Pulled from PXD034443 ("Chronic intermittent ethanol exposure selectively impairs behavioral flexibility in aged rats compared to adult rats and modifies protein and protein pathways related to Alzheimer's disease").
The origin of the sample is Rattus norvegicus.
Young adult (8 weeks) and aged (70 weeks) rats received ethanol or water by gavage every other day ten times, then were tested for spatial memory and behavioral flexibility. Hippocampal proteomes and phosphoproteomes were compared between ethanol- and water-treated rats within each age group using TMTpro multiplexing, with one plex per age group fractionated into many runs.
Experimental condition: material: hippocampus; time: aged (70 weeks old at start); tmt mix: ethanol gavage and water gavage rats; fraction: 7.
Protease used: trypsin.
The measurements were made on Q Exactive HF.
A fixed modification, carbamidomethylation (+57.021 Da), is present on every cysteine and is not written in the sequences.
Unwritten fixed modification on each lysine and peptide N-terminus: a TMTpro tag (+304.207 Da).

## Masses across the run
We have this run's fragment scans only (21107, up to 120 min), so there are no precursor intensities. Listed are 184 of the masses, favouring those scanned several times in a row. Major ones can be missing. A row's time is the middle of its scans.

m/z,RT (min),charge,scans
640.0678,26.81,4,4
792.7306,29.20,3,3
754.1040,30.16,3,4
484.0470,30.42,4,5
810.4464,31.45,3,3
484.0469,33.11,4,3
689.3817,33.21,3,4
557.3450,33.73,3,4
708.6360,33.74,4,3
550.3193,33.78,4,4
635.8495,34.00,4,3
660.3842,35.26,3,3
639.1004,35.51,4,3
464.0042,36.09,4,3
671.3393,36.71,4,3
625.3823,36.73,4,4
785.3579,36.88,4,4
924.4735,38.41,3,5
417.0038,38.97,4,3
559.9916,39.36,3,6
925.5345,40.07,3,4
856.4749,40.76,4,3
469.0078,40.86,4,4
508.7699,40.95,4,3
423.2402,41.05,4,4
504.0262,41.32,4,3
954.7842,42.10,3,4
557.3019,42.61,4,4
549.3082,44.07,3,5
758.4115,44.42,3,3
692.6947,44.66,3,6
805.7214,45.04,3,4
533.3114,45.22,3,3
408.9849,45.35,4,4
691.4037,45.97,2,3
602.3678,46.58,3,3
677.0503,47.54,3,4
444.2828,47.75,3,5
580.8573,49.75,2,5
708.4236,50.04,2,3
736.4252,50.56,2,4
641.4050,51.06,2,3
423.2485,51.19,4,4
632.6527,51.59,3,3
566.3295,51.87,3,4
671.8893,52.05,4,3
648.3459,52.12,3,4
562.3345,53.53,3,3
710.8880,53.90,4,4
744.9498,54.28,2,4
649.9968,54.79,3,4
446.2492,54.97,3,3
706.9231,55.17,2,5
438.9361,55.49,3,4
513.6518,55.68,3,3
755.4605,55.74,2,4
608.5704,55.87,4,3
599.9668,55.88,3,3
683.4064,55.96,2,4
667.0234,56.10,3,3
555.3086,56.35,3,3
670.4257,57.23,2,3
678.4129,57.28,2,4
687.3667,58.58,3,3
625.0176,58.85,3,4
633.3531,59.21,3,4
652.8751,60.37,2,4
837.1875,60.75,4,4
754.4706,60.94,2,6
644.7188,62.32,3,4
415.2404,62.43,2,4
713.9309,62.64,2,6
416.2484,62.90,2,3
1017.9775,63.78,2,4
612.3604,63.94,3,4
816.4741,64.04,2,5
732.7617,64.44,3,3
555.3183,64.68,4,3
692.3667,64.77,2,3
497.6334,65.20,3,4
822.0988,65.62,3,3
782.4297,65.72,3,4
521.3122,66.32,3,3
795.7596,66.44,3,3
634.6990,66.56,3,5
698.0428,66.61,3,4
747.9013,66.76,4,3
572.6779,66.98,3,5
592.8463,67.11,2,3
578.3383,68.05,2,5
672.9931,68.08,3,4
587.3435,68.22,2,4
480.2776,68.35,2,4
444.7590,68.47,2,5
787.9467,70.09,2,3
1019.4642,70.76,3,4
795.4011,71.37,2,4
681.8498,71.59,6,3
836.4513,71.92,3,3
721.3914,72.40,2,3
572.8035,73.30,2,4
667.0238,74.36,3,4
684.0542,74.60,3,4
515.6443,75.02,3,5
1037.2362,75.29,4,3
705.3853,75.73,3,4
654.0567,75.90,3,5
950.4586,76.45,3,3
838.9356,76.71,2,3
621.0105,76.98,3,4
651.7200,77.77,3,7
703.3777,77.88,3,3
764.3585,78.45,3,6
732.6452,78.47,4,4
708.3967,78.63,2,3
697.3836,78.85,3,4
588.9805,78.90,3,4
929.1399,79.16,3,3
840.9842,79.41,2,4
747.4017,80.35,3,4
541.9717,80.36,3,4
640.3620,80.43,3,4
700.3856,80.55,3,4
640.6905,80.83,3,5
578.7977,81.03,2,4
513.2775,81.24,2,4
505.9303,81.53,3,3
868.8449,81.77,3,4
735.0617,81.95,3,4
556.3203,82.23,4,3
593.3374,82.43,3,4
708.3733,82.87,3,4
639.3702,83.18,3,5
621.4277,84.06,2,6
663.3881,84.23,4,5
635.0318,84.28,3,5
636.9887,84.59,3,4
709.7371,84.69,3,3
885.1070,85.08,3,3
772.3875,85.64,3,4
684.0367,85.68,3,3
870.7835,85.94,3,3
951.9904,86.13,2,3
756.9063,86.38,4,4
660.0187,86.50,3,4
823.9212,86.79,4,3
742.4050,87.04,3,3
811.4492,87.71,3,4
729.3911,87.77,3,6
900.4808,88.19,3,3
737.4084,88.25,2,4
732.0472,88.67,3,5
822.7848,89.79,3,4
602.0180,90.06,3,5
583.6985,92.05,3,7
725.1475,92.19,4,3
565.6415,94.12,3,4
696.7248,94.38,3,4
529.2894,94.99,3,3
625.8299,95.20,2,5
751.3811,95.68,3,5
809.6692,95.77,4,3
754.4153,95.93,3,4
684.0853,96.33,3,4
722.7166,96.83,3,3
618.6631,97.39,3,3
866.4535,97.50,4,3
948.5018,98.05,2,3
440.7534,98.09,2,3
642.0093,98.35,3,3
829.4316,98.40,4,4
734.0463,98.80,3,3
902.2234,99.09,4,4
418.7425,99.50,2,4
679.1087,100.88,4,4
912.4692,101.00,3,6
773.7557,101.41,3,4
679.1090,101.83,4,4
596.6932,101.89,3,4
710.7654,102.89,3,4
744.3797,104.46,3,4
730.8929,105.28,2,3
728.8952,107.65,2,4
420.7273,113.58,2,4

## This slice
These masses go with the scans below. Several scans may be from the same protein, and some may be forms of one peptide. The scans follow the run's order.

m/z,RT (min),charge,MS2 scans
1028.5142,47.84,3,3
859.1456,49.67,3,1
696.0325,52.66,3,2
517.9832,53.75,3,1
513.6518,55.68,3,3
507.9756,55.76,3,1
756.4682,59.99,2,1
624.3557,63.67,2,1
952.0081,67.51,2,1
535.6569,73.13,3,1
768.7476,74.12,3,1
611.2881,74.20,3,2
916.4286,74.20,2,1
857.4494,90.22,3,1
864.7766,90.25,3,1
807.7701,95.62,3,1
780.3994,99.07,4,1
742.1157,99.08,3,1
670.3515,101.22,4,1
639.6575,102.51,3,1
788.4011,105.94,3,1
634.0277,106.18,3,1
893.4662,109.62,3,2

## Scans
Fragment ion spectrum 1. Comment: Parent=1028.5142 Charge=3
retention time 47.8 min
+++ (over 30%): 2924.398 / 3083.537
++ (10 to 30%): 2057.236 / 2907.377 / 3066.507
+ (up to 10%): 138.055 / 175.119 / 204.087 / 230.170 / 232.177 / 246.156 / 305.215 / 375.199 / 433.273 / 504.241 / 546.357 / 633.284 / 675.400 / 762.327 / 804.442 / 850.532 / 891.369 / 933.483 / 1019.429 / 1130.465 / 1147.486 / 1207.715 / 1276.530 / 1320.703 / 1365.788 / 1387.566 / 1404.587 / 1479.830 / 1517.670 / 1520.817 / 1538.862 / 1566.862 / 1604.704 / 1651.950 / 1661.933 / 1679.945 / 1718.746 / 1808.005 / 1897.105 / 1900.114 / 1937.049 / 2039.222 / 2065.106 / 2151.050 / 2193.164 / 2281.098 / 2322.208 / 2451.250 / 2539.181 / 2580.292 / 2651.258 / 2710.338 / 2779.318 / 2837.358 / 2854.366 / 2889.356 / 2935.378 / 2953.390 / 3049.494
Suggested sequence: QLEEEKNSLQEQQEEEEEAR
Conf.: 99%
Lower-ranked matches: -
From: Myosin-10 (Myh10, Q9JLT0)
Marked peaks:
  175.119 y1
  246.156 y2
  305.215 cleaved tag
  375.199 y3
  433.273 b1
  504.241 y4
  546.357 b2
  633.284 y5
  675.400 b3
  762.327 y6
  804.442 b4
  891.369 y7
  933.483 b5
  1019.429 y8
  1130.465 y9-NH3
  1147.486 y9
  1276.530 y10
  1365.788 b6
  1387.566 y11-NH3
  1404.587 y11
  1479.830 b7
  1517.670 y12
  1538.862 a8
  1566.862 b8
  1604.704 y13
  1651.950 a9
  1661.933 b9-H2O
  1679.945 b9
  1718.746 y14
  1808.005 b10
  1937.049 b11
  2065.106 b12
  2151.050 y15
  2193.164 b13
  2322.208 b14
  2451.250 b15
  2580.292 b16
  2651.258 y19
  3083.537 parent

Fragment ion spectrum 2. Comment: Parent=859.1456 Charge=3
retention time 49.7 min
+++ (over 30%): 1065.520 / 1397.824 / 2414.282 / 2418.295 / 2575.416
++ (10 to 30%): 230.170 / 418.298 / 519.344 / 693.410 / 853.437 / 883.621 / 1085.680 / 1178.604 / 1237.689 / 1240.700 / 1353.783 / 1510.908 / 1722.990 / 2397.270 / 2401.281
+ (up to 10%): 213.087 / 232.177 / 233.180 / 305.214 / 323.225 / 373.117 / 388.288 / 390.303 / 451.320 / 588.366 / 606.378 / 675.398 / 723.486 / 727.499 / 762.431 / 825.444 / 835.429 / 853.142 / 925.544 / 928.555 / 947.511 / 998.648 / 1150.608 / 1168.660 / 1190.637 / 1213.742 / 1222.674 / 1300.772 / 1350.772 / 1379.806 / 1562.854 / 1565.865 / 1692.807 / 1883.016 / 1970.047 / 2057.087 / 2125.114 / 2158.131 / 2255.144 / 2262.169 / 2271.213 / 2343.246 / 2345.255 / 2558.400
Suggested sequence: LTSSCPDLPSQSDKK
Conf.: 99%
Lower-ranked matches: -
From: Syntaxin-17 (Stx17, Q9Z158)
Marked peaks:
  213.087 internal-PD
  305.214 cleaved tag
  373.117 internal-CPD
  390.303 a1
  418.298 b1
  451.320 y1
  519.344 b2
  588.366 b3-H2O
  606.378 b3
  675.398 b4-H2O
  693.410 b4
  825.444 a5
  835.429 b5-H2O
  853.142 parent-H2O+++
  853.437 b5
  883.621 y2
  947.511 internal-PSQSDK
  998.648 y3
  1065.520 b7
  1085.680 y4
  1150.608 a8
  1178.604 b8
  1213.742 y5
  1300.772 y6
  1379.806 y7-H2O
  1397.824 y7
  1510.908 y8
  1692.807 b13
  1722.990 y10
  1883.016 y11
  1970.047 y12
  2057.087 y13
  2125.114 b14
  2158.131 y14
  2575.416 parent

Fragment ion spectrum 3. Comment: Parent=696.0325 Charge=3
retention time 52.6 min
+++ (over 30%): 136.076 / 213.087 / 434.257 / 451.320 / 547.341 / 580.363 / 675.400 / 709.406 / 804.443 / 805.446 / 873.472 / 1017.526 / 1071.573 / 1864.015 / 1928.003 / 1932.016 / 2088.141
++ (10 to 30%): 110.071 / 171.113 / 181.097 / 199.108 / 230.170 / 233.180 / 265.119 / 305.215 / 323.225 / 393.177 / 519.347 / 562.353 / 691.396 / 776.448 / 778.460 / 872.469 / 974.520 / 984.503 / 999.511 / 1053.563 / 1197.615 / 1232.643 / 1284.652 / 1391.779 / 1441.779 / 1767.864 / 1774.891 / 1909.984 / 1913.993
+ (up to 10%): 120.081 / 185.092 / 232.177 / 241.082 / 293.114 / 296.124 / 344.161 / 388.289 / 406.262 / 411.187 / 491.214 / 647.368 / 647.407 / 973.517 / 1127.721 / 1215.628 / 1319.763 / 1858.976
Suggested sequence: EIQEPDPTYEEK
Conf.: 99%
Lower-ranked matches: -
From: SWI/SNF related, matrix associated, actin dependent regulator of chromatin, subfamily a, member 5 (Smarca5, A0A8I5ZQQ5)
Marked peaks:
  136.076 immonium Y
  171.113 internal-PT-CO
  181.097 internal-PT-H2O
  185.092 internal-PD-CO
  199.108 internal-PT
  213.087 internal-PD
  265.119 internal-TY
  293.114 internal-YE
  305.215 cleaved tag
  406.262 a1
  411.187 internal-PDPT
  434.257 b1
  451.320 y1
  491.214 internal-PTYE
  519.347 a2
  547.341 b2
  562.353 y2-H2O
  580.363 y2
  647.407 a3
  675.400 b3
  691.396 y3-H2O
  709.406 y3
  776.448 a4
  804.443 b4
  872.469 y4
  973.517 y5

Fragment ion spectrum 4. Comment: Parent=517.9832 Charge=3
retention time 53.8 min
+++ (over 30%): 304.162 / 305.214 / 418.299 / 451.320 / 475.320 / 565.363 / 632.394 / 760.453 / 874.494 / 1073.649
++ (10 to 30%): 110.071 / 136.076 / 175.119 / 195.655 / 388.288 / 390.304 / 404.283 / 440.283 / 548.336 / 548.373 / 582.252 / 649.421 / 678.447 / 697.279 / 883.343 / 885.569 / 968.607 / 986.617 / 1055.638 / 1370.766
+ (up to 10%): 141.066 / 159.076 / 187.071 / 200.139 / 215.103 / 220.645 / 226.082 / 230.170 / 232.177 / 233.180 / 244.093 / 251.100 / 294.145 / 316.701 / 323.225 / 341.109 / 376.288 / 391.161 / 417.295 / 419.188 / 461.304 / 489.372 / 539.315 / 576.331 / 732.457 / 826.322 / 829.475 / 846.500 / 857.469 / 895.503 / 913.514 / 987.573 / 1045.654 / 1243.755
Suggested sequence: LVDQNLNK
Conf.: 99%
Lower-ranked matches: -
From: SWI/SNF related, matrix associated, actin dependent regulator of chromatin, subfamily a, member 5 (Smarca5, A0A8I5ZQQ5)
Marked peaks:
  215.103 internal-VD
  244.093 internal-DQ
  305.214 cleaved tag
  390.304 a1
  418.299 b1
  451.320 y1
  489.372 a2
  548.336 y2-NH3
  565.363 y2
  632.394 b3
  678.447 y3
  732.457 a4
  760.453 b4
  846.500 a5
  857.469 b5-NH3
  874.494 b5
  987.573 b6

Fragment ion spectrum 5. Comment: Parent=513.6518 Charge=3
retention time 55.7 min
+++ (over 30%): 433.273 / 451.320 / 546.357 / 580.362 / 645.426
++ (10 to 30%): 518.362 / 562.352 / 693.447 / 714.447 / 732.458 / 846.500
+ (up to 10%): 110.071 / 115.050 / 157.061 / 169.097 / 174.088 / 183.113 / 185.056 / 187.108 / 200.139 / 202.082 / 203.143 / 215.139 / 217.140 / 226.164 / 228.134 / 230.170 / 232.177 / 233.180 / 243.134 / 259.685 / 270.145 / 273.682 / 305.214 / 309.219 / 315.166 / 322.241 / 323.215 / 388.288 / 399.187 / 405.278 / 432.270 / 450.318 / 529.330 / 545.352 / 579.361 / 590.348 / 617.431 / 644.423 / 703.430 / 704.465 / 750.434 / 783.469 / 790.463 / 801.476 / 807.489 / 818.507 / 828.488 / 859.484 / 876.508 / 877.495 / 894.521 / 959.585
Suggested sequence: QIVSNLEK
Conf.: 55%
Lower-ranked matches: QLVSNLEK, probability 40%
From: Myosin-10 (Myh10, Q9JLT0) (or a close relative)
Marked peaks under the best match:
  169.097 internal-VS-H2O
  174.088 internal-SN-CO
  187.108 internal-VS
  200.139 internal-NL-CO
  202.082 internal-SN
  215.139 internal-LE-CO
  226.164 y1++
  228.134 internal-NL
  243.134 internal-LE
  305.214 cleaved tag
  315.166 internal-SNL
  405.278 a1
  433.273 b1
  451.320 y1
  518.362 a2
  529.330 b2-NH3
  546.357 b2
  562.352 y2-H2O
  580.362 y2
  617.431 a3
  645.426 b3
  693.447 y3
  704.465 a4
  714.447 b4-H2O
  732.458 b4
  790.463 y4-NH3
  807.489 y4
  818.507 a5
  828.488 b5-H2O
  846.500 b5
  876.508 y5-H2O
  877.495 y5-NH3
  894.521 y5
  959.585 b6

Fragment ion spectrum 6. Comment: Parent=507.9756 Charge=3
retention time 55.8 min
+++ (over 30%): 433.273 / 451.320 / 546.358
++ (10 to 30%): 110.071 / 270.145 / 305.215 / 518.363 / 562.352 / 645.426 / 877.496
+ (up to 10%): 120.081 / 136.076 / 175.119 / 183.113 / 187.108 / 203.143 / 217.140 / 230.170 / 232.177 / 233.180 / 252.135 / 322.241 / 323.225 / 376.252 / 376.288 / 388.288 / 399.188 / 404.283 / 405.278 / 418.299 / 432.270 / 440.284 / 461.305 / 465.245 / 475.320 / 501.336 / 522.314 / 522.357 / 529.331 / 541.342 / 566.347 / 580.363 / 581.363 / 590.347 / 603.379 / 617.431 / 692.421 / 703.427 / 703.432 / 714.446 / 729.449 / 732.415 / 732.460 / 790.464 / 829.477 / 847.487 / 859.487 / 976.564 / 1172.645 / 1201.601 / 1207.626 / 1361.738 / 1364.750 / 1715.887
Suggested sequence: QIVSN(-17.03)LEK
Conf.: 55%
Lower-ranked matches: QLVSN(-17.03)LEK, probability 20%
From: Myosin-10 (Myh10, Q9JLT0) (or a close relative), if the peptide is right
Marked peaks under the best match:
  187.108 internal-VS
  305.215 cleaved tag
  405.278 a1
  433.273 b1
  451.320 y1
  518.363 a2
  529.331 b2-NH3
  546.358 b2
  562.352 y2-H2O
  580.363 y2
  617.431 a3
  645.426 b3
  714.446 b4-H2O
  732.460 b4
  790.464 y4
  829.477 b5
  859.487 y5-H2O
  877.496 y5
  976.564 y6

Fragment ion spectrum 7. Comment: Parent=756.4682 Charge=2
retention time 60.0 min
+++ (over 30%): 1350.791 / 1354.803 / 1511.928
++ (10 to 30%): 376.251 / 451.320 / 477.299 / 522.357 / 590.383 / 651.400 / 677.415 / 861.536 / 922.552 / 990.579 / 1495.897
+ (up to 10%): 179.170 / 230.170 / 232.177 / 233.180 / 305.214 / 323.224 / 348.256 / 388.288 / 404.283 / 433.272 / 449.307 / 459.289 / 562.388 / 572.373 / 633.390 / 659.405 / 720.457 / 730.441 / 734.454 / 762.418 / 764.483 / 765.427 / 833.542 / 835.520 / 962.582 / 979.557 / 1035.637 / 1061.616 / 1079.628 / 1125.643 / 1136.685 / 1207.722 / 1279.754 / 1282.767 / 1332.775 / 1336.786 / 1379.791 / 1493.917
Suggested sequence: ATISALEAK
Conf.: 99%
Lower-ranked matches: -
From: Myosin-10 (Myh10, Q9JLT0)
Marked peaks:
  305.214 cleaved tag
  348.256 a1
  376.251 b1
  449.307 a2
  451.320 y1
  459.289 b2-H2O
  477.299 b2
  522.357 y2
  562.388 a3
  572.373 b3-H2O
  590.383 b3
  633.390 y3-H2O
  651.400 y3
  659.405 b4-H2O
  677.415 b4
  730.441 b5-H2O
  764.483 y4
  833.542 a6
  835.520 y5
  861.536 b6
  922.552 y6
  962.582 a7
  990.579 b7
  1035.637 y7
  1061.616 b8
  1136.685 y8
  1511.928 parent

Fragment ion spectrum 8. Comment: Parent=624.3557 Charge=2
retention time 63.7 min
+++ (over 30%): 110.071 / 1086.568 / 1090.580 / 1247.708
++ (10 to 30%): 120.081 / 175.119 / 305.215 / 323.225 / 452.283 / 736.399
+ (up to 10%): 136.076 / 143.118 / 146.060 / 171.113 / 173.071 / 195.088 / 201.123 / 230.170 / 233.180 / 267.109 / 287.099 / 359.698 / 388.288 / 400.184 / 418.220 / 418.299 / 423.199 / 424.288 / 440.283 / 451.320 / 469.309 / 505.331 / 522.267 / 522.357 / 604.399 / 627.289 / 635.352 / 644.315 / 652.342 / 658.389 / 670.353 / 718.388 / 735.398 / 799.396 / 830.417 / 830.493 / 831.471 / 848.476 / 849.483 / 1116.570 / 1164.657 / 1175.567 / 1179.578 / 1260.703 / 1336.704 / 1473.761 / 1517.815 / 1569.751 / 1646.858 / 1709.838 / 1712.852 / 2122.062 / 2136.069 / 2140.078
Suggested sequence: LSVPEGWR
Conf.: 65%
Lower-ranked matches: -
From: Multimerin 2 (Mmrn2, A0A8I6GHU7), if the peptide is right
Marked peaks:
  175.119 y1
  305.215 cleaved tag
  418.220 y3
  418.299 b1
  505.331 b2
  604.399 b3
  627.289 y5-NH3
  644.315 y5
  830.417 y7
  830.493 b5
  1247.708 parent

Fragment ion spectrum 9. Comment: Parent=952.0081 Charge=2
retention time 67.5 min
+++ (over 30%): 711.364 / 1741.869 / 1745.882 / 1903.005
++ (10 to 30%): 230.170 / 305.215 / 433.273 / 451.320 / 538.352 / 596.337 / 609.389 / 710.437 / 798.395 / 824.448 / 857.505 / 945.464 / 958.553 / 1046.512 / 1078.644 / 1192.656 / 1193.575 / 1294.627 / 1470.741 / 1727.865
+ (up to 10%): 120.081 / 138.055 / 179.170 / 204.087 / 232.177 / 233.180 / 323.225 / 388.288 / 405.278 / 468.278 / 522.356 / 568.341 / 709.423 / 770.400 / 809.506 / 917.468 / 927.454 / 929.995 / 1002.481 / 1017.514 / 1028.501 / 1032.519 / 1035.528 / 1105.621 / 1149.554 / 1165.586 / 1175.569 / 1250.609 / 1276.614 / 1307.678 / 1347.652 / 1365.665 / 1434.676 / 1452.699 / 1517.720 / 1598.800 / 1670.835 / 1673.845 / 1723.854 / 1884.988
Suggested sequence: QYDSFTFTASK
Conf.: 99%
Lower-ranked matches: -
From: Transmembrane emp24 domain-containing protein 7 (Tmed7, D3ZTX0)
Marked peaks:
  120.081 immonium F
  305.215 cleaved tag
  405.278 a1
  433.273 b1
  451.320 y1
  538.352 y2
  568.341 a2
  596.337 b2
  609.389 y3
  710.437 y4
  711.364 b3
  770.400 a4
  798.395 b4
  857.505 y5
  917.468 a5
  927.454 b5-H2O
  945.464 b5
  958.553 y6
  1028.501 b6-H2O
  1046.512 b6
  1105.621 y7
  1165.586 a7
  1175.569 b7-H2O
  1192.656 y8
  1193.575 b7
  1276.614 b8-H2O
  1294.627 b8
  1307.678 y9
  1347.652 b9-H2O
  1365.665 b9
  1434.676 b10-H2O
  1452.699 b10
  1470.741 y10
  1903.005 parent
Another precursor seems to contribute: YQLDPTASISAK (2+, m/z 951.54): y2 522.356, b3 709.423, y5 809.506, b4 824.448, y8 1078.644

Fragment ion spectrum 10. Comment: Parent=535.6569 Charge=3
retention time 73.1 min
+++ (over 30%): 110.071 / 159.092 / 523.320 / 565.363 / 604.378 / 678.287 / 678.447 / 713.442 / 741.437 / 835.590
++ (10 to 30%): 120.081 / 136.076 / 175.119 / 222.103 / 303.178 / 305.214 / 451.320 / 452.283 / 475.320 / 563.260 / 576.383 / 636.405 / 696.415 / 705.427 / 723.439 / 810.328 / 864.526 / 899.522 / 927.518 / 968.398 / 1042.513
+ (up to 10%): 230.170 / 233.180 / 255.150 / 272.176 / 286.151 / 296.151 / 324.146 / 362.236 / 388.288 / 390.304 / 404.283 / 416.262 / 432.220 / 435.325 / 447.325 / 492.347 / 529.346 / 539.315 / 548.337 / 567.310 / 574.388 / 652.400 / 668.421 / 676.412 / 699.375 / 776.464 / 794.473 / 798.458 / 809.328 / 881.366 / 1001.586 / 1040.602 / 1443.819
Suggested sequence: LWHWLNK
Conf.: 99%
Lower-ranked matches: -
From: Transmembrane protein 245 (Tmem245, D3ZXD8)
Marked peaks:
  110.071 immonium H
  159.092 immonium W
  296.151 internal-WH-CO
  305.214 cleaved tag
  324.146 internal-WH
  390.304 a1
  451.320 y1
  548.337 y2-NH3
  565.363 y2
  576.383 a2
  604.378 b2
  678.447 y3
  713.442 a3
  741.437 b3
  864.526 y4
  899.522 a4
  927.518 b4
  1001.586 y5
  1040.602 b5

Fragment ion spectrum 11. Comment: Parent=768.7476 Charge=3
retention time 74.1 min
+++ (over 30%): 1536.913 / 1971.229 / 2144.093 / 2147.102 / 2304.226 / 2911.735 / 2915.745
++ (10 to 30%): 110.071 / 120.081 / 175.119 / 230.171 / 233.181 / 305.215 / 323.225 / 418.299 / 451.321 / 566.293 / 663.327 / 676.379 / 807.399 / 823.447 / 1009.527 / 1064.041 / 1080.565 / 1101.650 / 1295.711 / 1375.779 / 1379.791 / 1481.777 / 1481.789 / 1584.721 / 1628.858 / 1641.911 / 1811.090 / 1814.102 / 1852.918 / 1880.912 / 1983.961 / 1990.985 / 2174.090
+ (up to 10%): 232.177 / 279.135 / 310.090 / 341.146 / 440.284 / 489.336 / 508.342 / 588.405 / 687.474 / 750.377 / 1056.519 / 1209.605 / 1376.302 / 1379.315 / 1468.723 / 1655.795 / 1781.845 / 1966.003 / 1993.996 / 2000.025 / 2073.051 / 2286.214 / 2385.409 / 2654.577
Suggested sequence: NEDKEAWFPASFVR
Conf.: 99%
Lower-ranked matches: -
From: Spermatogenesis associated 13 (Spata13, A0A8I6ACW7)
Marked peaks:
  120.081 immonium F
  175.119 y1
  305.215 cleaved tag
  663.327 b3
  676.379 y6
  823.447 y7
  1009.527 y8
  1080.565 y9
  1209.605 y10
  1295.711 b6
  1481.789 b7
  1628.858 b8
  1641.911 y11
  2304.226 parent

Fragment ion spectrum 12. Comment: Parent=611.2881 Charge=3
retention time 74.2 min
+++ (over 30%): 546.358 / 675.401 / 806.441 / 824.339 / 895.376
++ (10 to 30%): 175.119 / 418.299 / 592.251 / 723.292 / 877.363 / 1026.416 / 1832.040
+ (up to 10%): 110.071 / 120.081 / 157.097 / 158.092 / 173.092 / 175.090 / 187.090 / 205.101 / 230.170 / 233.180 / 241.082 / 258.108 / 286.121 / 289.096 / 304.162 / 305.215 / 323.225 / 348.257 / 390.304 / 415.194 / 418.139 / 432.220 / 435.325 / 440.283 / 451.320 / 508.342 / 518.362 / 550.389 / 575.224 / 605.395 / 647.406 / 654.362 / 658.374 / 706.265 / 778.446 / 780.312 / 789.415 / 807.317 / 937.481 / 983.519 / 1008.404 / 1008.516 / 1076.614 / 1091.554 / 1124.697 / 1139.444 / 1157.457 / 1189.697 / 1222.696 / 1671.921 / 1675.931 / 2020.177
Suggested sequence: LQEMMATMCQER
Conf.: 99%
Lower-ranked matches: -
From: tRNA N6-adenosine threonylcarbamoyltransferase (Osgep, Q9WVS2)
Marked peaks:
  158.092 y1-NH3
  173.092 internal-AT
  175.119 y1
  258.108 internal-QE
  289.096 internal-CQ
  304.162 y2
  305.215 cleaved tag
  390.304 a1
  415.194 y3-NH3
  418.139 internal-CQE
  418.299 b1
  432.220 y3
  518.362 a2
  546.358 b2
  575.224 y4-NH3
  592.251 y4
  647.406 a3
  658.374 b3-NH3
  675.401 b3
  706.265 y5-NH3
  723.292 y5
  778.446 a4
  789.415 b4-NH3
  806.441 b4
  807.317 y6-NH3
  824.339 y6
  877.363 y7-H2O
  895.376 y7
  937.481 b5
  1008.404 y8-H2O
  1008.516 b6
  1026.416 y8
  1091.554 b7-H2O
  1139.444 y9-H2O
  1157.457 y9

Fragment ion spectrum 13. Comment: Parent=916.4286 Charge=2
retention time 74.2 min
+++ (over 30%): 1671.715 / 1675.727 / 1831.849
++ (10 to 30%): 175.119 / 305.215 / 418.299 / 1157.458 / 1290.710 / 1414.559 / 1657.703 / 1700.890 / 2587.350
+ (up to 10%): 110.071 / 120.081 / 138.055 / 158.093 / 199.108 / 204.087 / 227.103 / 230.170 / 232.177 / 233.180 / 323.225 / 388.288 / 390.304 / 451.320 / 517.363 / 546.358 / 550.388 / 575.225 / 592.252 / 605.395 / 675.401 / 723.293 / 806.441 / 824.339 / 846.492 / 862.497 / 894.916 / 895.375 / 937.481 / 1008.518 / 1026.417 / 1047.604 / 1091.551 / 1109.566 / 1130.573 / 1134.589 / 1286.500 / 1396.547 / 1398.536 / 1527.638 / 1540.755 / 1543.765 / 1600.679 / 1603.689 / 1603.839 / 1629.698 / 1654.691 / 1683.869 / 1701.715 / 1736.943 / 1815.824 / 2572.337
Same neutral mass as scan 12, in a different charge state and at about the same time. The peaks in common include scan 12's b6, y1, y4, y5, y6, y7, y8 and y9.
Suggested sequence: LQEMMATMCQER
Conf.: 99%
Lower-ranked matches: -
From: tRNA N6-adenosine threonylcarbamoyltransferase (Osgep, Q9WVS2)
Marked peaks:
  158.093 y1-NH3
  175.119 y1
  305.215 cleaved tag
  390.304 a1
  418.299 b1
  546.358 b2
  575.225 y4-NH3
  592.252 y4
  675.401 b3
  723.293 y5
  806.441 b4
  824.339 y6
  895.375 y7
  937.481 b5
  1008.518 b6
  1026.417 y8
  1091.551 b7-H2O
  1109.566 b7
  1157.458 y9
  1286.500 y10
  1396.547 y11-H2O
  1414.559 y11
  1831.849 parent

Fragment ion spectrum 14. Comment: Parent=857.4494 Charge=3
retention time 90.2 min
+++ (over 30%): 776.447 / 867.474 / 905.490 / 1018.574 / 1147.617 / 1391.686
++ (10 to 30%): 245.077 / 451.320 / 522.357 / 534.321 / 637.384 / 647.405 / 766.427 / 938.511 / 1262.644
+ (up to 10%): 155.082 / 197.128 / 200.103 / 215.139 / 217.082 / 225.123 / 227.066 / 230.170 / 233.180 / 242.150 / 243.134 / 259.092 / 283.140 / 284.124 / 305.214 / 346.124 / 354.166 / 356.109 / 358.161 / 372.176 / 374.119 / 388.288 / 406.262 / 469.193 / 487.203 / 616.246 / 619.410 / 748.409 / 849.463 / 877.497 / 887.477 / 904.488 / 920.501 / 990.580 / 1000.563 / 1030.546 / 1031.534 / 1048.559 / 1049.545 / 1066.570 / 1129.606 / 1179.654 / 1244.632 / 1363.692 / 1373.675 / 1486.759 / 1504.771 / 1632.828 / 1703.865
Suggested sequence: TQLEELEDELQATEDAK
Conf.: 99%
Lower-ranked matches: -
From: Myosin-10 (Myh10, Q9JLT0) (or a close relative)
Marked peaks:
  200.103 internal-QA
  215.139 internal-LE-CO
  217.082 internal-ED-CO
  225.123 internal-LE-H2O
  227.066 internal-ED-H2O
  242.150 internal-QL
  243.134 internal-LE
  245.077 internal-ED
  259.092 internal-EE
  305.214 cleaved tag
  346.124 internal-TED
  354.166 internal-LEE-H2O
  356.109 internal-EDE-H2O
  358.161 internal-LED
  372.176 internal-LEE
  374.119 internal-EDE
  406.262 b1
  451.320 y1
  487.203 internal-ELED
  522.357 y2
  534.321 b2
  619.410 a3
  637.384 y3
  647.405 b3
  748.409 y4-H2O
  766.427 y4
  776.447 b4
  849.463 y5-H2O
  867.474 y5
  877.497 a5
  887.477 b5-H2O
  905.490 b5
  920.501 y6-H2O
  938.511 y6
  990.580 a6
  1000.563 b6-H2O
  1018.574 b6
  1048.559 y7-H2O
  1049.545 y7-NH3
  1066.570 y7
  1129.606 b7-H2O
  1147.617 b7
  1179.654 y8
  1244.632 b8-H2O
  1262.644 b8
  1363.692 a9
  1373.675 b9-H2O
  1391.686 b9
  1486.759 b10-H2O
  1504.771 b10
  1632.828 b11
  1703.865 b12

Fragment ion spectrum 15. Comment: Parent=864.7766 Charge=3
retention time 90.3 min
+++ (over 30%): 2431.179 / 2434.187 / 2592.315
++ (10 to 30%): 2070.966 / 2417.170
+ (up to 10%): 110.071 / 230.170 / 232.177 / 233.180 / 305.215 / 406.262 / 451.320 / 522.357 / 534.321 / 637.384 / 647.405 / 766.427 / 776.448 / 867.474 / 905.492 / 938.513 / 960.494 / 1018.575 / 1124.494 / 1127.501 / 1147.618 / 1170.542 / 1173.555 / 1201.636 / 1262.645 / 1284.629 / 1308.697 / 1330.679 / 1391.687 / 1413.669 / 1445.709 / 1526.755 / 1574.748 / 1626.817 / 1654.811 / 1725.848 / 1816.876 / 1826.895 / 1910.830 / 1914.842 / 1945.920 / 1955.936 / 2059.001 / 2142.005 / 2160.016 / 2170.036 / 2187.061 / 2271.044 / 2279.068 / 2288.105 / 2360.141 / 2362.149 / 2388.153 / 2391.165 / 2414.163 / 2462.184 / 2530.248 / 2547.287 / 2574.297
Relative to scan 14, the neutral mass is about 21.98 Da heavier. Shared peaks include that scan's b7, b8, y1, y2, y3, y4, y5 and y6. Moved by the same mass: that scan's b9 to 1413.669, b10 to 1526.755, b11 to 1654.811, b12 to 1725.848.
Suggested sequence: TQLEELEDELQATEDAK with a sodium ion in place of a proton (+21.982 Da) (unlocalised)
Conf.: 90%
Lower-ranked matches: -
From: Myosin-10 (Myh10, Q9JLT0) (or a close relative)
Marked peaks:
  305.215 cleaved tag
  406.262 b1
  451.320 y1
  522.357 y2
  534.321 b2
  637.384 y3
  647.405 b3
  766.427 y4
  776.448 b4
  867.474 y5
  905.492 b5
  938.513 y6
  1018.575 b6
  1147.618 b7
  1262.645 b8
  1330.679 y9
  1413.669 b9
  1445.709 y10
  1526.755 b10
  1574.748 y11
  1626.817 a11
  1654.811 b11
  1725.848 b12
  1816.876 y13
  1826.895 b13
  1945.920 y14
  1955.936 b14
  2059.001 y15
  2070.966 b15
  2142.005 b16
  2170.036 y16-NH3
  2187.061 y16
  2592.315 parent

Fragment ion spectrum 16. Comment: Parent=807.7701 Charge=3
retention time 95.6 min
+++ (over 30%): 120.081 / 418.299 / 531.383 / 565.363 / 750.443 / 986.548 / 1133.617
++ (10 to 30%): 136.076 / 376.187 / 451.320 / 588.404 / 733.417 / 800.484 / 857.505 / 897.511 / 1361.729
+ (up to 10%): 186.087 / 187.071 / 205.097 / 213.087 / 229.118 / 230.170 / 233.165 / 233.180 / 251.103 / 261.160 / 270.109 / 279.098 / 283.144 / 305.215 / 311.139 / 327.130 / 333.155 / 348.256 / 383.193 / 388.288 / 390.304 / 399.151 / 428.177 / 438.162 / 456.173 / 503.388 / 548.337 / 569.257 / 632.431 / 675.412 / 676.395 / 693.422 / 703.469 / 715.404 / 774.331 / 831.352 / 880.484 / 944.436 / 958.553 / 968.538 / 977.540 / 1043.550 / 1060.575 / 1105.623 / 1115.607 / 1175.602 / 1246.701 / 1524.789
Suggested sequence: LIGPDGEFLDYFGQNK
Conf.: 99%
Lower-ranked matches: -
From: Similar to SCO cytochrome oxidase deficient homolog 1 (Yeast) (Predicted) (Sco1, A6HFH6)
Marked peaks:
  120.081 immonium F
  136.076 immonium Y
  186.087 internal-GQ
  187.071 internal-GE
  205.097 internal-FG
  213.087 internal-PD
  229.118 internal-LD
  233.165 internal-FL-CO
  251.103 internal-DY-CO
  261.160 internal-FL
  270.109 internal-GPD
  279.098 internal-DY
  283.144 internal-YF-CO
  305.215 cleaved tag
  311.139 internal-YF
  327.130 internal-GPDG
  333.155 internal-FGQ
  376.187 internal-FLD
  383.193 internal-IGPD
  390.304 a1
  399.151 internal-PDGE
  418.299 b1
  451.320 y1
  503.388 a2
  531.383 b2
  548.337 y2-NH3
  565.363 y2
  588.404 b3
  675.412 y3-H2O
  676.395 y3-NH3
  693.422 y3
  733.417 y4-NH3
  750.443 y4
  800.484 b5
  857.505 b6
  880.484 y5-NH3
  897.511 y5
  958.553 a7
  968.538 b7-H2O
  986.548 b7
  1043.550 y6-NH3
  1060.575 y6
  1105.623 a8
  1115.607 b8-H2O
  1133.617 b8
  1175.602 y7
  1246.701 b9
  1361.729 b10
  1524.789 b11

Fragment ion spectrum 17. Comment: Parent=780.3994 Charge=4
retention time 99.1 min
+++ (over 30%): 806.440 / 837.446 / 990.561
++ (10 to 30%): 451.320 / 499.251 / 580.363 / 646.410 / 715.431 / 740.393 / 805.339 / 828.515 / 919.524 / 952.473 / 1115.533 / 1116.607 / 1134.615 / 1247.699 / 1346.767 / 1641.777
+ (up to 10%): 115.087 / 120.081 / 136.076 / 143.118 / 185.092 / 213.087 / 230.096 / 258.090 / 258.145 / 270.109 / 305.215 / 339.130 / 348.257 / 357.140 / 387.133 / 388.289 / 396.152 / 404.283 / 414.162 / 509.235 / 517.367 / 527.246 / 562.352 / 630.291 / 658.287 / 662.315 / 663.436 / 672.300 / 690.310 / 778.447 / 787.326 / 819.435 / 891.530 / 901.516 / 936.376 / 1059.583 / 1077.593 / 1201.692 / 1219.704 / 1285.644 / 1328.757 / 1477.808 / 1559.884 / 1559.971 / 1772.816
Suggested sequence: VLECLASGIVMPDGSGIYDPCEK
Conf.: 99%
Lower-ranked matches: -
From: Interleukin enhancer-binding factor 3 (Ilf3, Q9JIL3)
Marked peaks:
  136.076 immonium Y
  185.092 internal-PD-CO
  213.087 internal-PD
  230.096 internal-PC-CO
  258.090 internal-PC
  258.145 internal-SGI
  270.109 internal-PDG
  305.215 cleaved tag
  357.140 internal-PDGS
  387.133 internal-PCE
  404.283 b1
  414.162 internal-PDGSG
  451.320 y1
  517.367 b2
  527.246 internal-PDGSGI
  562.352 y2-H2O
  580.363 y2
  646.410 b3
  740.393 y3
  778.447 a4
  806.440 b4
  819.435 y4-H2O
  837.446 y4
  891.530 a5
  901.516 b5-H2O
  919.524 b5
  952.473 y5
  990.561 b6
  1059.583 b7-H2O
  1077.593 b7
  1115.533 y6
  1116.607 b8-H2O
  1134.615 b8
  1219.704 a9
  1247.699 b9
  1285.644 y8
  1328.757 b10-H2O
  1346.767 b10
  1477.808 b11
  1641.777 y12
  1772.816 y13

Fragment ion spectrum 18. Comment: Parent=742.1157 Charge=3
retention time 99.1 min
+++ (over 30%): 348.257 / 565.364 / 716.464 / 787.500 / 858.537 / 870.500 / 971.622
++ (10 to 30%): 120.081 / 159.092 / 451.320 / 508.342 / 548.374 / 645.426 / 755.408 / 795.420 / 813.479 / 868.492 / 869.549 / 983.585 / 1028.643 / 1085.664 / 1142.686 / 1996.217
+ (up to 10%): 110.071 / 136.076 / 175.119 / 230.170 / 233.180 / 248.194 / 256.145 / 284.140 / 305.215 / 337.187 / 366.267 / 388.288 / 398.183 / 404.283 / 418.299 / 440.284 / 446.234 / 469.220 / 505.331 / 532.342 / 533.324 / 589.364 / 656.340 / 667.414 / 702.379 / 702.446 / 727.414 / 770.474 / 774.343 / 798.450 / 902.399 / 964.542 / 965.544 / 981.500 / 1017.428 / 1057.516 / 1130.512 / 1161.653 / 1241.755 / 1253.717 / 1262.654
Suggested sequence: VAGIAAALGGGVLGFTGGK
Conf.: 99%
Lower-ranked matches: -
From: Syntaxin-17 (Stx17, Q9Z158)
Marked peaks:
  120.081 immonium F
  305.215 cleaved tag
  404.283 b1
  451.320 y1
  508.342 y2
  532.342 b3
  565.364 y3
  645.426 b4
  716.464 b5
  787.500 b6
  813.479 y5
  858.537 b7
  870.500 y6
  971.622 b8
  983.585 y7
  1028.643 b9
  1085.664 b10
  1142.686 b11
  1241.755 b12
  1253.717 y11

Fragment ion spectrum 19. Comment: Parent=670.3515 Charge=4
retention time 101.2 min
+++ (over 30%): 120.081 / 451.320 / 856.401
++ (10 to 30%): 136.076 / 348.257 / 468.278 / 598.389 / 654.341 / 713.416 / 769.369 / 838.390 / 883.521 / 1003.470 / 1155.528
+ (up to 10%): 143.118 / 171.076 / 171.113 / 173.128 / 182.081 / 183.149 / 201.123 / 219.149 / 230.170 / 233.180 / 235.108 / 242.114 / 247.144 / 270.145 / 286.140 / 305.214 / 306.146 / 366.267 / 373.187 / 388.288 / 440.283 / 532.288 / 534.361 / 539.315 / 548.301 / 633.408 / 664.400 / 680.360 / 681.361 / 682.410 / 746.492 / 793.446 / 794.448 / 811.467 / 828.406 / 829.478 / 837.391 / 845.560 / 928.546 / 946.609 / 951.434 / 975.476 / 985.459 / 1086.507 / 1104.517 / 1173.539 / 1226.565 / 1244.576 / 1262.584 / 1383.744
Suggested sequence: YADDSFTSAFVSTVGIDFK
Conf.: 99%
Lower-ranked matches: -
From: Ras-related protein Rab-3C (Rab3c, P62824)
Marked peaks:
  120.081 immonium F
  136.076 immonium Y
  143.118 internal-GI-CO
  171.113 internal-GI
  173.128 internal-TV-CO
  201.123 internal-TV
  219.149 internal-FV-CO
  235.108 internal-SF
  247.144 internal-FV
  286.140 internal-GID
  305.214 cleaved tag
  306.146 internal-SAF
  440.283 a1
  451.320 y1
  468.278 b1
  539.315 b2
  598.389 y2
  654.341 b3
  713.416 y3
  769.369 b4
  828.406 a5
  838.390 b5-H2O
  856.401 b5
  883.521 y5
  975.476 a6
  985.459 b6-H2O
  1003.470 b6
  1086.507 b7-H2O
  1104.517 b7
  1173.539 b8-H2O
  1244.576 b9-H2O
  1262.584 b9

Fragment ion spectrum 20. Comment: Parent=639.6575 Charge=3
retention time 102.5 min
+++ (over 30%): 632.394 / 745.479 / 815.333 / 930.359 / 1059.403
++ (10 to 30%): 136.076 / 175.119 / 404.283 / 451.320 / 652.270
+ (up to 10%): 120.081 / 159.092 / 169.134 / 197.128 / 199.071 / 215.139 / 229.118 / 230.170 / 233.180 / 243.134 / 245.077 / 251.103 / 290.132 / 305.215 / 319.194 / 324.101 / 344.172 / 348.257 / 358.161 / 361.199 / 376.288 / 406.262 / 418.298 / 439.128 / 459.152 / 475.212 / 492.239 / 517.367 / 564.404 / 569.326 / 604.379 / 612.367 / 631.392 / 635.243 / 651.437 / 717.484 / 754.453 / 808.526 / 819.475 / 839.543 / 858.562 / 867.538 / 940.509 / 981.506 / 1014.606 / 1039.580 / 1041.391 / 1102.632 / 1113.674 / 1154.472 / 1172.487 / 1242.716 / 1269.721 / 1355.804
Suggested sequence: VLDILEDYCMWR
Conf.: 99%
Lower-ranked matches: -
From: SWI/SNF related, matrix associated, actin dependent regulator of chromatin, subfamily a, member 5 (Smarca5, A0A8I5ZQQ5)
Marked peaks:
  136.076 immonium Y
  159.092 immonium W
  175.119 y1
  215.139 internal-LE-CO
  229.118 internal-LD
  243.134 internal-LE
  245.077 internal-ED
  305.215 cleaved tag
  324.101 internal-YC
  344.172 y2-NH3
  358.161 internal-LED
  361.199 y2
  376.288 a1
  404.283 b1
  439.128 internal-DYC
  475.212 y3-NH3
  492.239 y3
  517.367 b2
  632.394 b3
  635.243 y4-NH3
  652.270 y4
  717.484 a4
  745.479 b4
  815.333 y5
  858.562 b5
  930.359 y6
  1041.391 y7-H2O
  1059.403 y7
  1102.632 b7
  1154.472 y8-H2O
  1172.487 y8

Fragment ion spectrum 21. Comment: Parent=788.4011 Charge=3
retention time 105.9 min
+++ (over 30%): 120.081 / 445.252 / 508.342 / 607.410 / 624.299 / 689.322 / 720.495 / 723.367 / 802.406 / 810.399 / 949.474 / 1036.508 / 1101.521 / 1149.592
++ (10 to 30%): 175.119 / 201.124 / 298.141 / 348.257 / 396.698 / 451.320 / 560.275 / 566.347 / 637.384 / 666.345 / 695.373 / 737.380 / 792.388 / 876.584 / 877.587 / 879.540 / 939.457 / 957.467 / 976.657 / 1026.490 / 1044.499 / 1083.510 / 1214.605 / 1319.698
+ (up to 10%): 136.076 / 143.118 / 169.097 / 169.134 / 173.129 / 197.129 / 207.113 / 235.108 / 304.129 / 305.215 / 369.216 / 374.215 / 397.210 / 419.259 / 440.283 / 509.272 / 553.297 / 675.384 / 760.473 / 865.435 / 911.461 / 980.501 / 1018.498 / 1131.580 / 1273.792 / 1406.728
Suggested sequence: GM(+15.99)DVSFSGILSFIEDAAQR
Conf.: 99%
Lower-ranked matches: -
From: tRNA N6-adenosine threonylcarbamoyltransferase (Osgep, Q9WVS2)
Marked peaks:
  120.081 immonium F
  173.129 internal-LS-CO
  175.119 y1
  201.124 internal-LS
  207.113 internal-SF-CO
  235.108 internal-SF
  305.215 cleaved tag
  374.215 y3
  445.252 y4
  509.272 b2
  560.275 y5
  624.299 b3
  689.322 y6
  695.373 a4
  723.367 b4
  792.388 b5-H2O
  802.406 y7
  810.399 b5
  939.457 b6-H2O
  949.474 y8
  957.467 b6
  980.501 b7-CH4SO
  1018.498 y9-H2O
  1026.490 b7-H2O
  1036.508 y9
  1044.499 b7
  1083.510 b8-H2O
  1101.521 b8
  1131.580 y10-H2O
  1149.592 y10
  1214.605 b9
  1319.698 y12
  1406.728 y13

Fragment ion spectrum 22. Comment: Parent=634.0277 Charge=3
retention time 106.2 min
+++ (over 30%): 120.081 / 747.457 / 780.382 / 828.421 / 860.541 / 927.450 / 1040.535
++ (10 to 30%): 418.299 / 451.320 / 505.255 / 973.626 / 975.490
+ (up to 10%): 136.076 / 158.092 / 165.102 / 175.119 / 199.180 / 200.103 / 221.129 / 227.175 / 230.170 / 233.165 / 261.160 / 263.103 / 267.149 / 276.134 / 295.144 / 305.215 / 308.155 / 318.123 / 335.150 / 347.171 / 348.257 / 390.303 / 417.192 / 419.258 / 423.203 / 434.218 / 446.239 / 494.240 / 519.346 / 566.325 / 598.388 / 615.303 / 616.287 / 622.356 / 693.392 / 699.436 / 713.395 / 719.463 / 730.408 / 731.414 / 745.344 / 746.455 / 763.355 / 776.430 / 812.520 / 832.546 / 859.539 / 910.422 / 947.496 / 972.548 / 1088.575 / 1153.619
Suggested sequence: ITDIIIFFQAVCR
Conf.: 99%
Lower-ranked matches: -
From: Myosin-10 (Myh10, Q9JLT0)
Marked peaks:
  120.081 immonium F
  158.092 y1-NH3
  175.119 y1
  199.180 internal-II-CO
  200.103 internal-QA
  227.175 internal-II
  233.165 internal-IF-CO
  261.160 internal-IF
  267.149 internal-FF-CO
  276.134 internal-FQ
  295.144 internal-FF
  305.215 cleaved tag
  318.123 y2-NH3
  335.150 y2
  347.171 internal-FQA
  390.303 a1
  417.192 y3-NH3
  418.299 b1
  423.203 internal-FFQ
  434.218 y3
  446.239 internal-FQAV
  494.240 internal-FFQA
  505.255 y4
  519.346 b2
  616.287 y5-NH3
  719.463 a4
  747.457 b4
  763.355 y6-NH3
  780.382 y6
  832.546 a5
  860.541 b5
  910.422 y7-NH3
  927.450 y7
  973.626 b6
  1040.535 y8
  1153.619 y9

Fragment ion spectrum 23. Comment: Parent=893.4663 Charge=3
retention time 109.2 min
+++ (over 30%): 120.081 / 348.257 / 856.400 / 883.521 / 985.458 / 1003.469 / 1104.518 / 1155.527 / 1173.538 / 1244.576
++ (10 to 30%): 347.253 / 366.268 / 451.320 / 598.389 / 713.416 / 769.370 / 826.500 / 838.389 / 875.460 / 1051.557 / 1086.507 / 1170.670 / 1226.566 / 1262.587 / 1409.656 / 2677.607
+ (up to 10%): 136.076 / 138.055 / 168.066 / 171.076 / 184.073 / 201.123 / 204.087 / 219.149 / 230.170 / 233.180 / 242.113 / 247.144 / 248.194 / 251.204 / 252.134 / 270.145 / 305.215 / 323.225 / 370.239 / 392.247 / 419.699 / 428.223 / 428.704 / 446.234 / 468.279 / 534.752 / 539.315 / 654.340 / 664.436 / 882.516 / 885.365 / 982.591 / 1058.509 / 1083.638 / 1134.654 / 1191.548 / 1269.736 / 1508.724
Same neutral mass as scan 19, in a different charge state, but 8 min later. The peaks in common include scan 19's b5, b6, b7, b9, y1, y2, y3 and y5.
Suggested sequence: YADDSFTSAFVSTVGIDFK
Conf.: 99%
Lower-ranked matches: -
From: Ras-related protein Rab-3C (Rab3c, P62824)
Marked peaks:
  120.081 immonium F
  136.076 immonium Y
  201.123 internal-TV
  219.149 internal-FV-CO
  247.144 internal-FV
  305.215 cleaved tag
  451.320 y1
  468.279 b1
  539.315 b2
  598.389 y2
  654.340 b3
  713.416 y3
  769.370 b4
  826.500 y4
  838.389 b5-H2O
  856.400 b5
  883.521 y5
  982.591 y6
  985.458 b6-H2O
  1003.469 b6
  1083.638 y7
  1086.507 b7-H2O
  1104.518 b7
  1170.670 y8
  1173.538 b8-H2O
  1191.548 b8
  1244.576 b9-H2O
  1262.587 b9
  1269.736 y9
  1409.656 b10
  1508.724 b11

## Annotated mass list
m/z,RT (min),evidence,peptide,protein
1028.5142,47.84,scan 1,QLEEEKNSLQEQQEEEEEAR,Myh10
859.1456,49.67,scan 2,LTSSCPDLPSQSDKK,Stx17
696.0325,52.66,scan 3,EIQEPDPTYEEK,Smarca5
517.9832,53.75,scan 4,LVDQNLNK,Smarca5
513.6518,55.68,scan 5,QIVSNLEK (I or L uncertain),Myh10 (or a close relative)
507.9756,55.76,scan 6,QIVSN(-17.03)LEK (uncertain),"Myh10 (or a close relative), if the peptide is right"
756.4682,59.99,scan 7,ATISALEAK,Myh10
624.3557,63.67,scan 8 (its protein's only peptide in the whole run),LSVPEGWR (uncertain),"Mmrn2, if the peptide is right (rests on one peptide)"
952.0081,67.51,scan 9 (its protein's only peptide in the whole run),QYDSFTFTASK,Tmed7 (rests on one peptide)
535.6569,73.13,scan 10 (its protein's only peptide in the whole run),LWHWLNK,Tmem245 (rests on one peptide)
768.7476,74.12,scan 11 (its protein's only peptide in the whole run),NEDKEAWFPASFVR,Spata13 (rests on one peptide)
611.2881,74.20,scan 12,LQEMMATMCQER,Osgep
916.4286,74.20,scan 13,LQEMMATMCQER,Osgep
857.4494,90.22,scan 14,TQLEELEDELQATEDAK,Myh10 (or a close relative)
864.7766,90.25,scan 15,TQLEELEDELQATEDAK with a sodium ion in place of a proton (+21.982 Da); the site is not settled,Myh10 (or a close relative)
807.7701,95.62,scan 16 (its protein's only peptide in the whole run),LIGPDGEFLDYFGQNK,Sco1 (rests on one peptide)
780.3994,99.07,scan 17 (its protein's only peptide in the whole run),VLECLASGIVMPDGSGIYDPCEK,Ilf3 (rests on one peptide)
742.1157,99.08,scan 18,VAGIAAALGGGVLGFTGGK,Stx17
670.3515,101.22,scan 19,YADDSFTSAFVSTVGIDFK,Rab3c
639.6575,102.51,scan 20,VLDILEDYCMWR,Smarca5
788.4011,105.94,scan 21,GM(+15.99)DVSFSGILSFIEDAAQR,Osgep
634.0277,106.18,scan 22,ITDIIIFFQAVCR,Myh10
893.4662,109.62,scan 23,YADDSFTSAFVSTVGIDFK,Rab3c

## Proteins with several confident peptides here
- Scans 1, 5, 7, 14, 15 and 22: 5 peptides of Myosin-10 (Myh10, Q9JLT0). These scans cover residues 786-798, 1340-1359, 1441-1448, 1546-1562 and 1814-1822 of its 1976 residues. 2 of the peptides could also come from a close relative. Scan 6 may belong here too.
- Scans 2 and 18: 2 peptides of Syntaxin-17 (Stx17, Q9Z158). These scans cover residues 254-272 and 285-299 of its 301 residues.
- Scans 3, 4 and 20: 3 peptides of SWI/SNF related, matrix associated, actin dependent regulator of chromatin, subfamily a, member 5 (Smarca5, A0A8I5ZQQ5). These scans cover residues 71-82, 510-521 and 636-643 of its 1051 residues.
- Scans 12, 13 and 21: 2 peptides of tRNA N6-adenosine threonylcarbamoyltransferase (Osgep, Q9WVS2). These scans cover residues 199-217 and 269-280 of its 335 residues.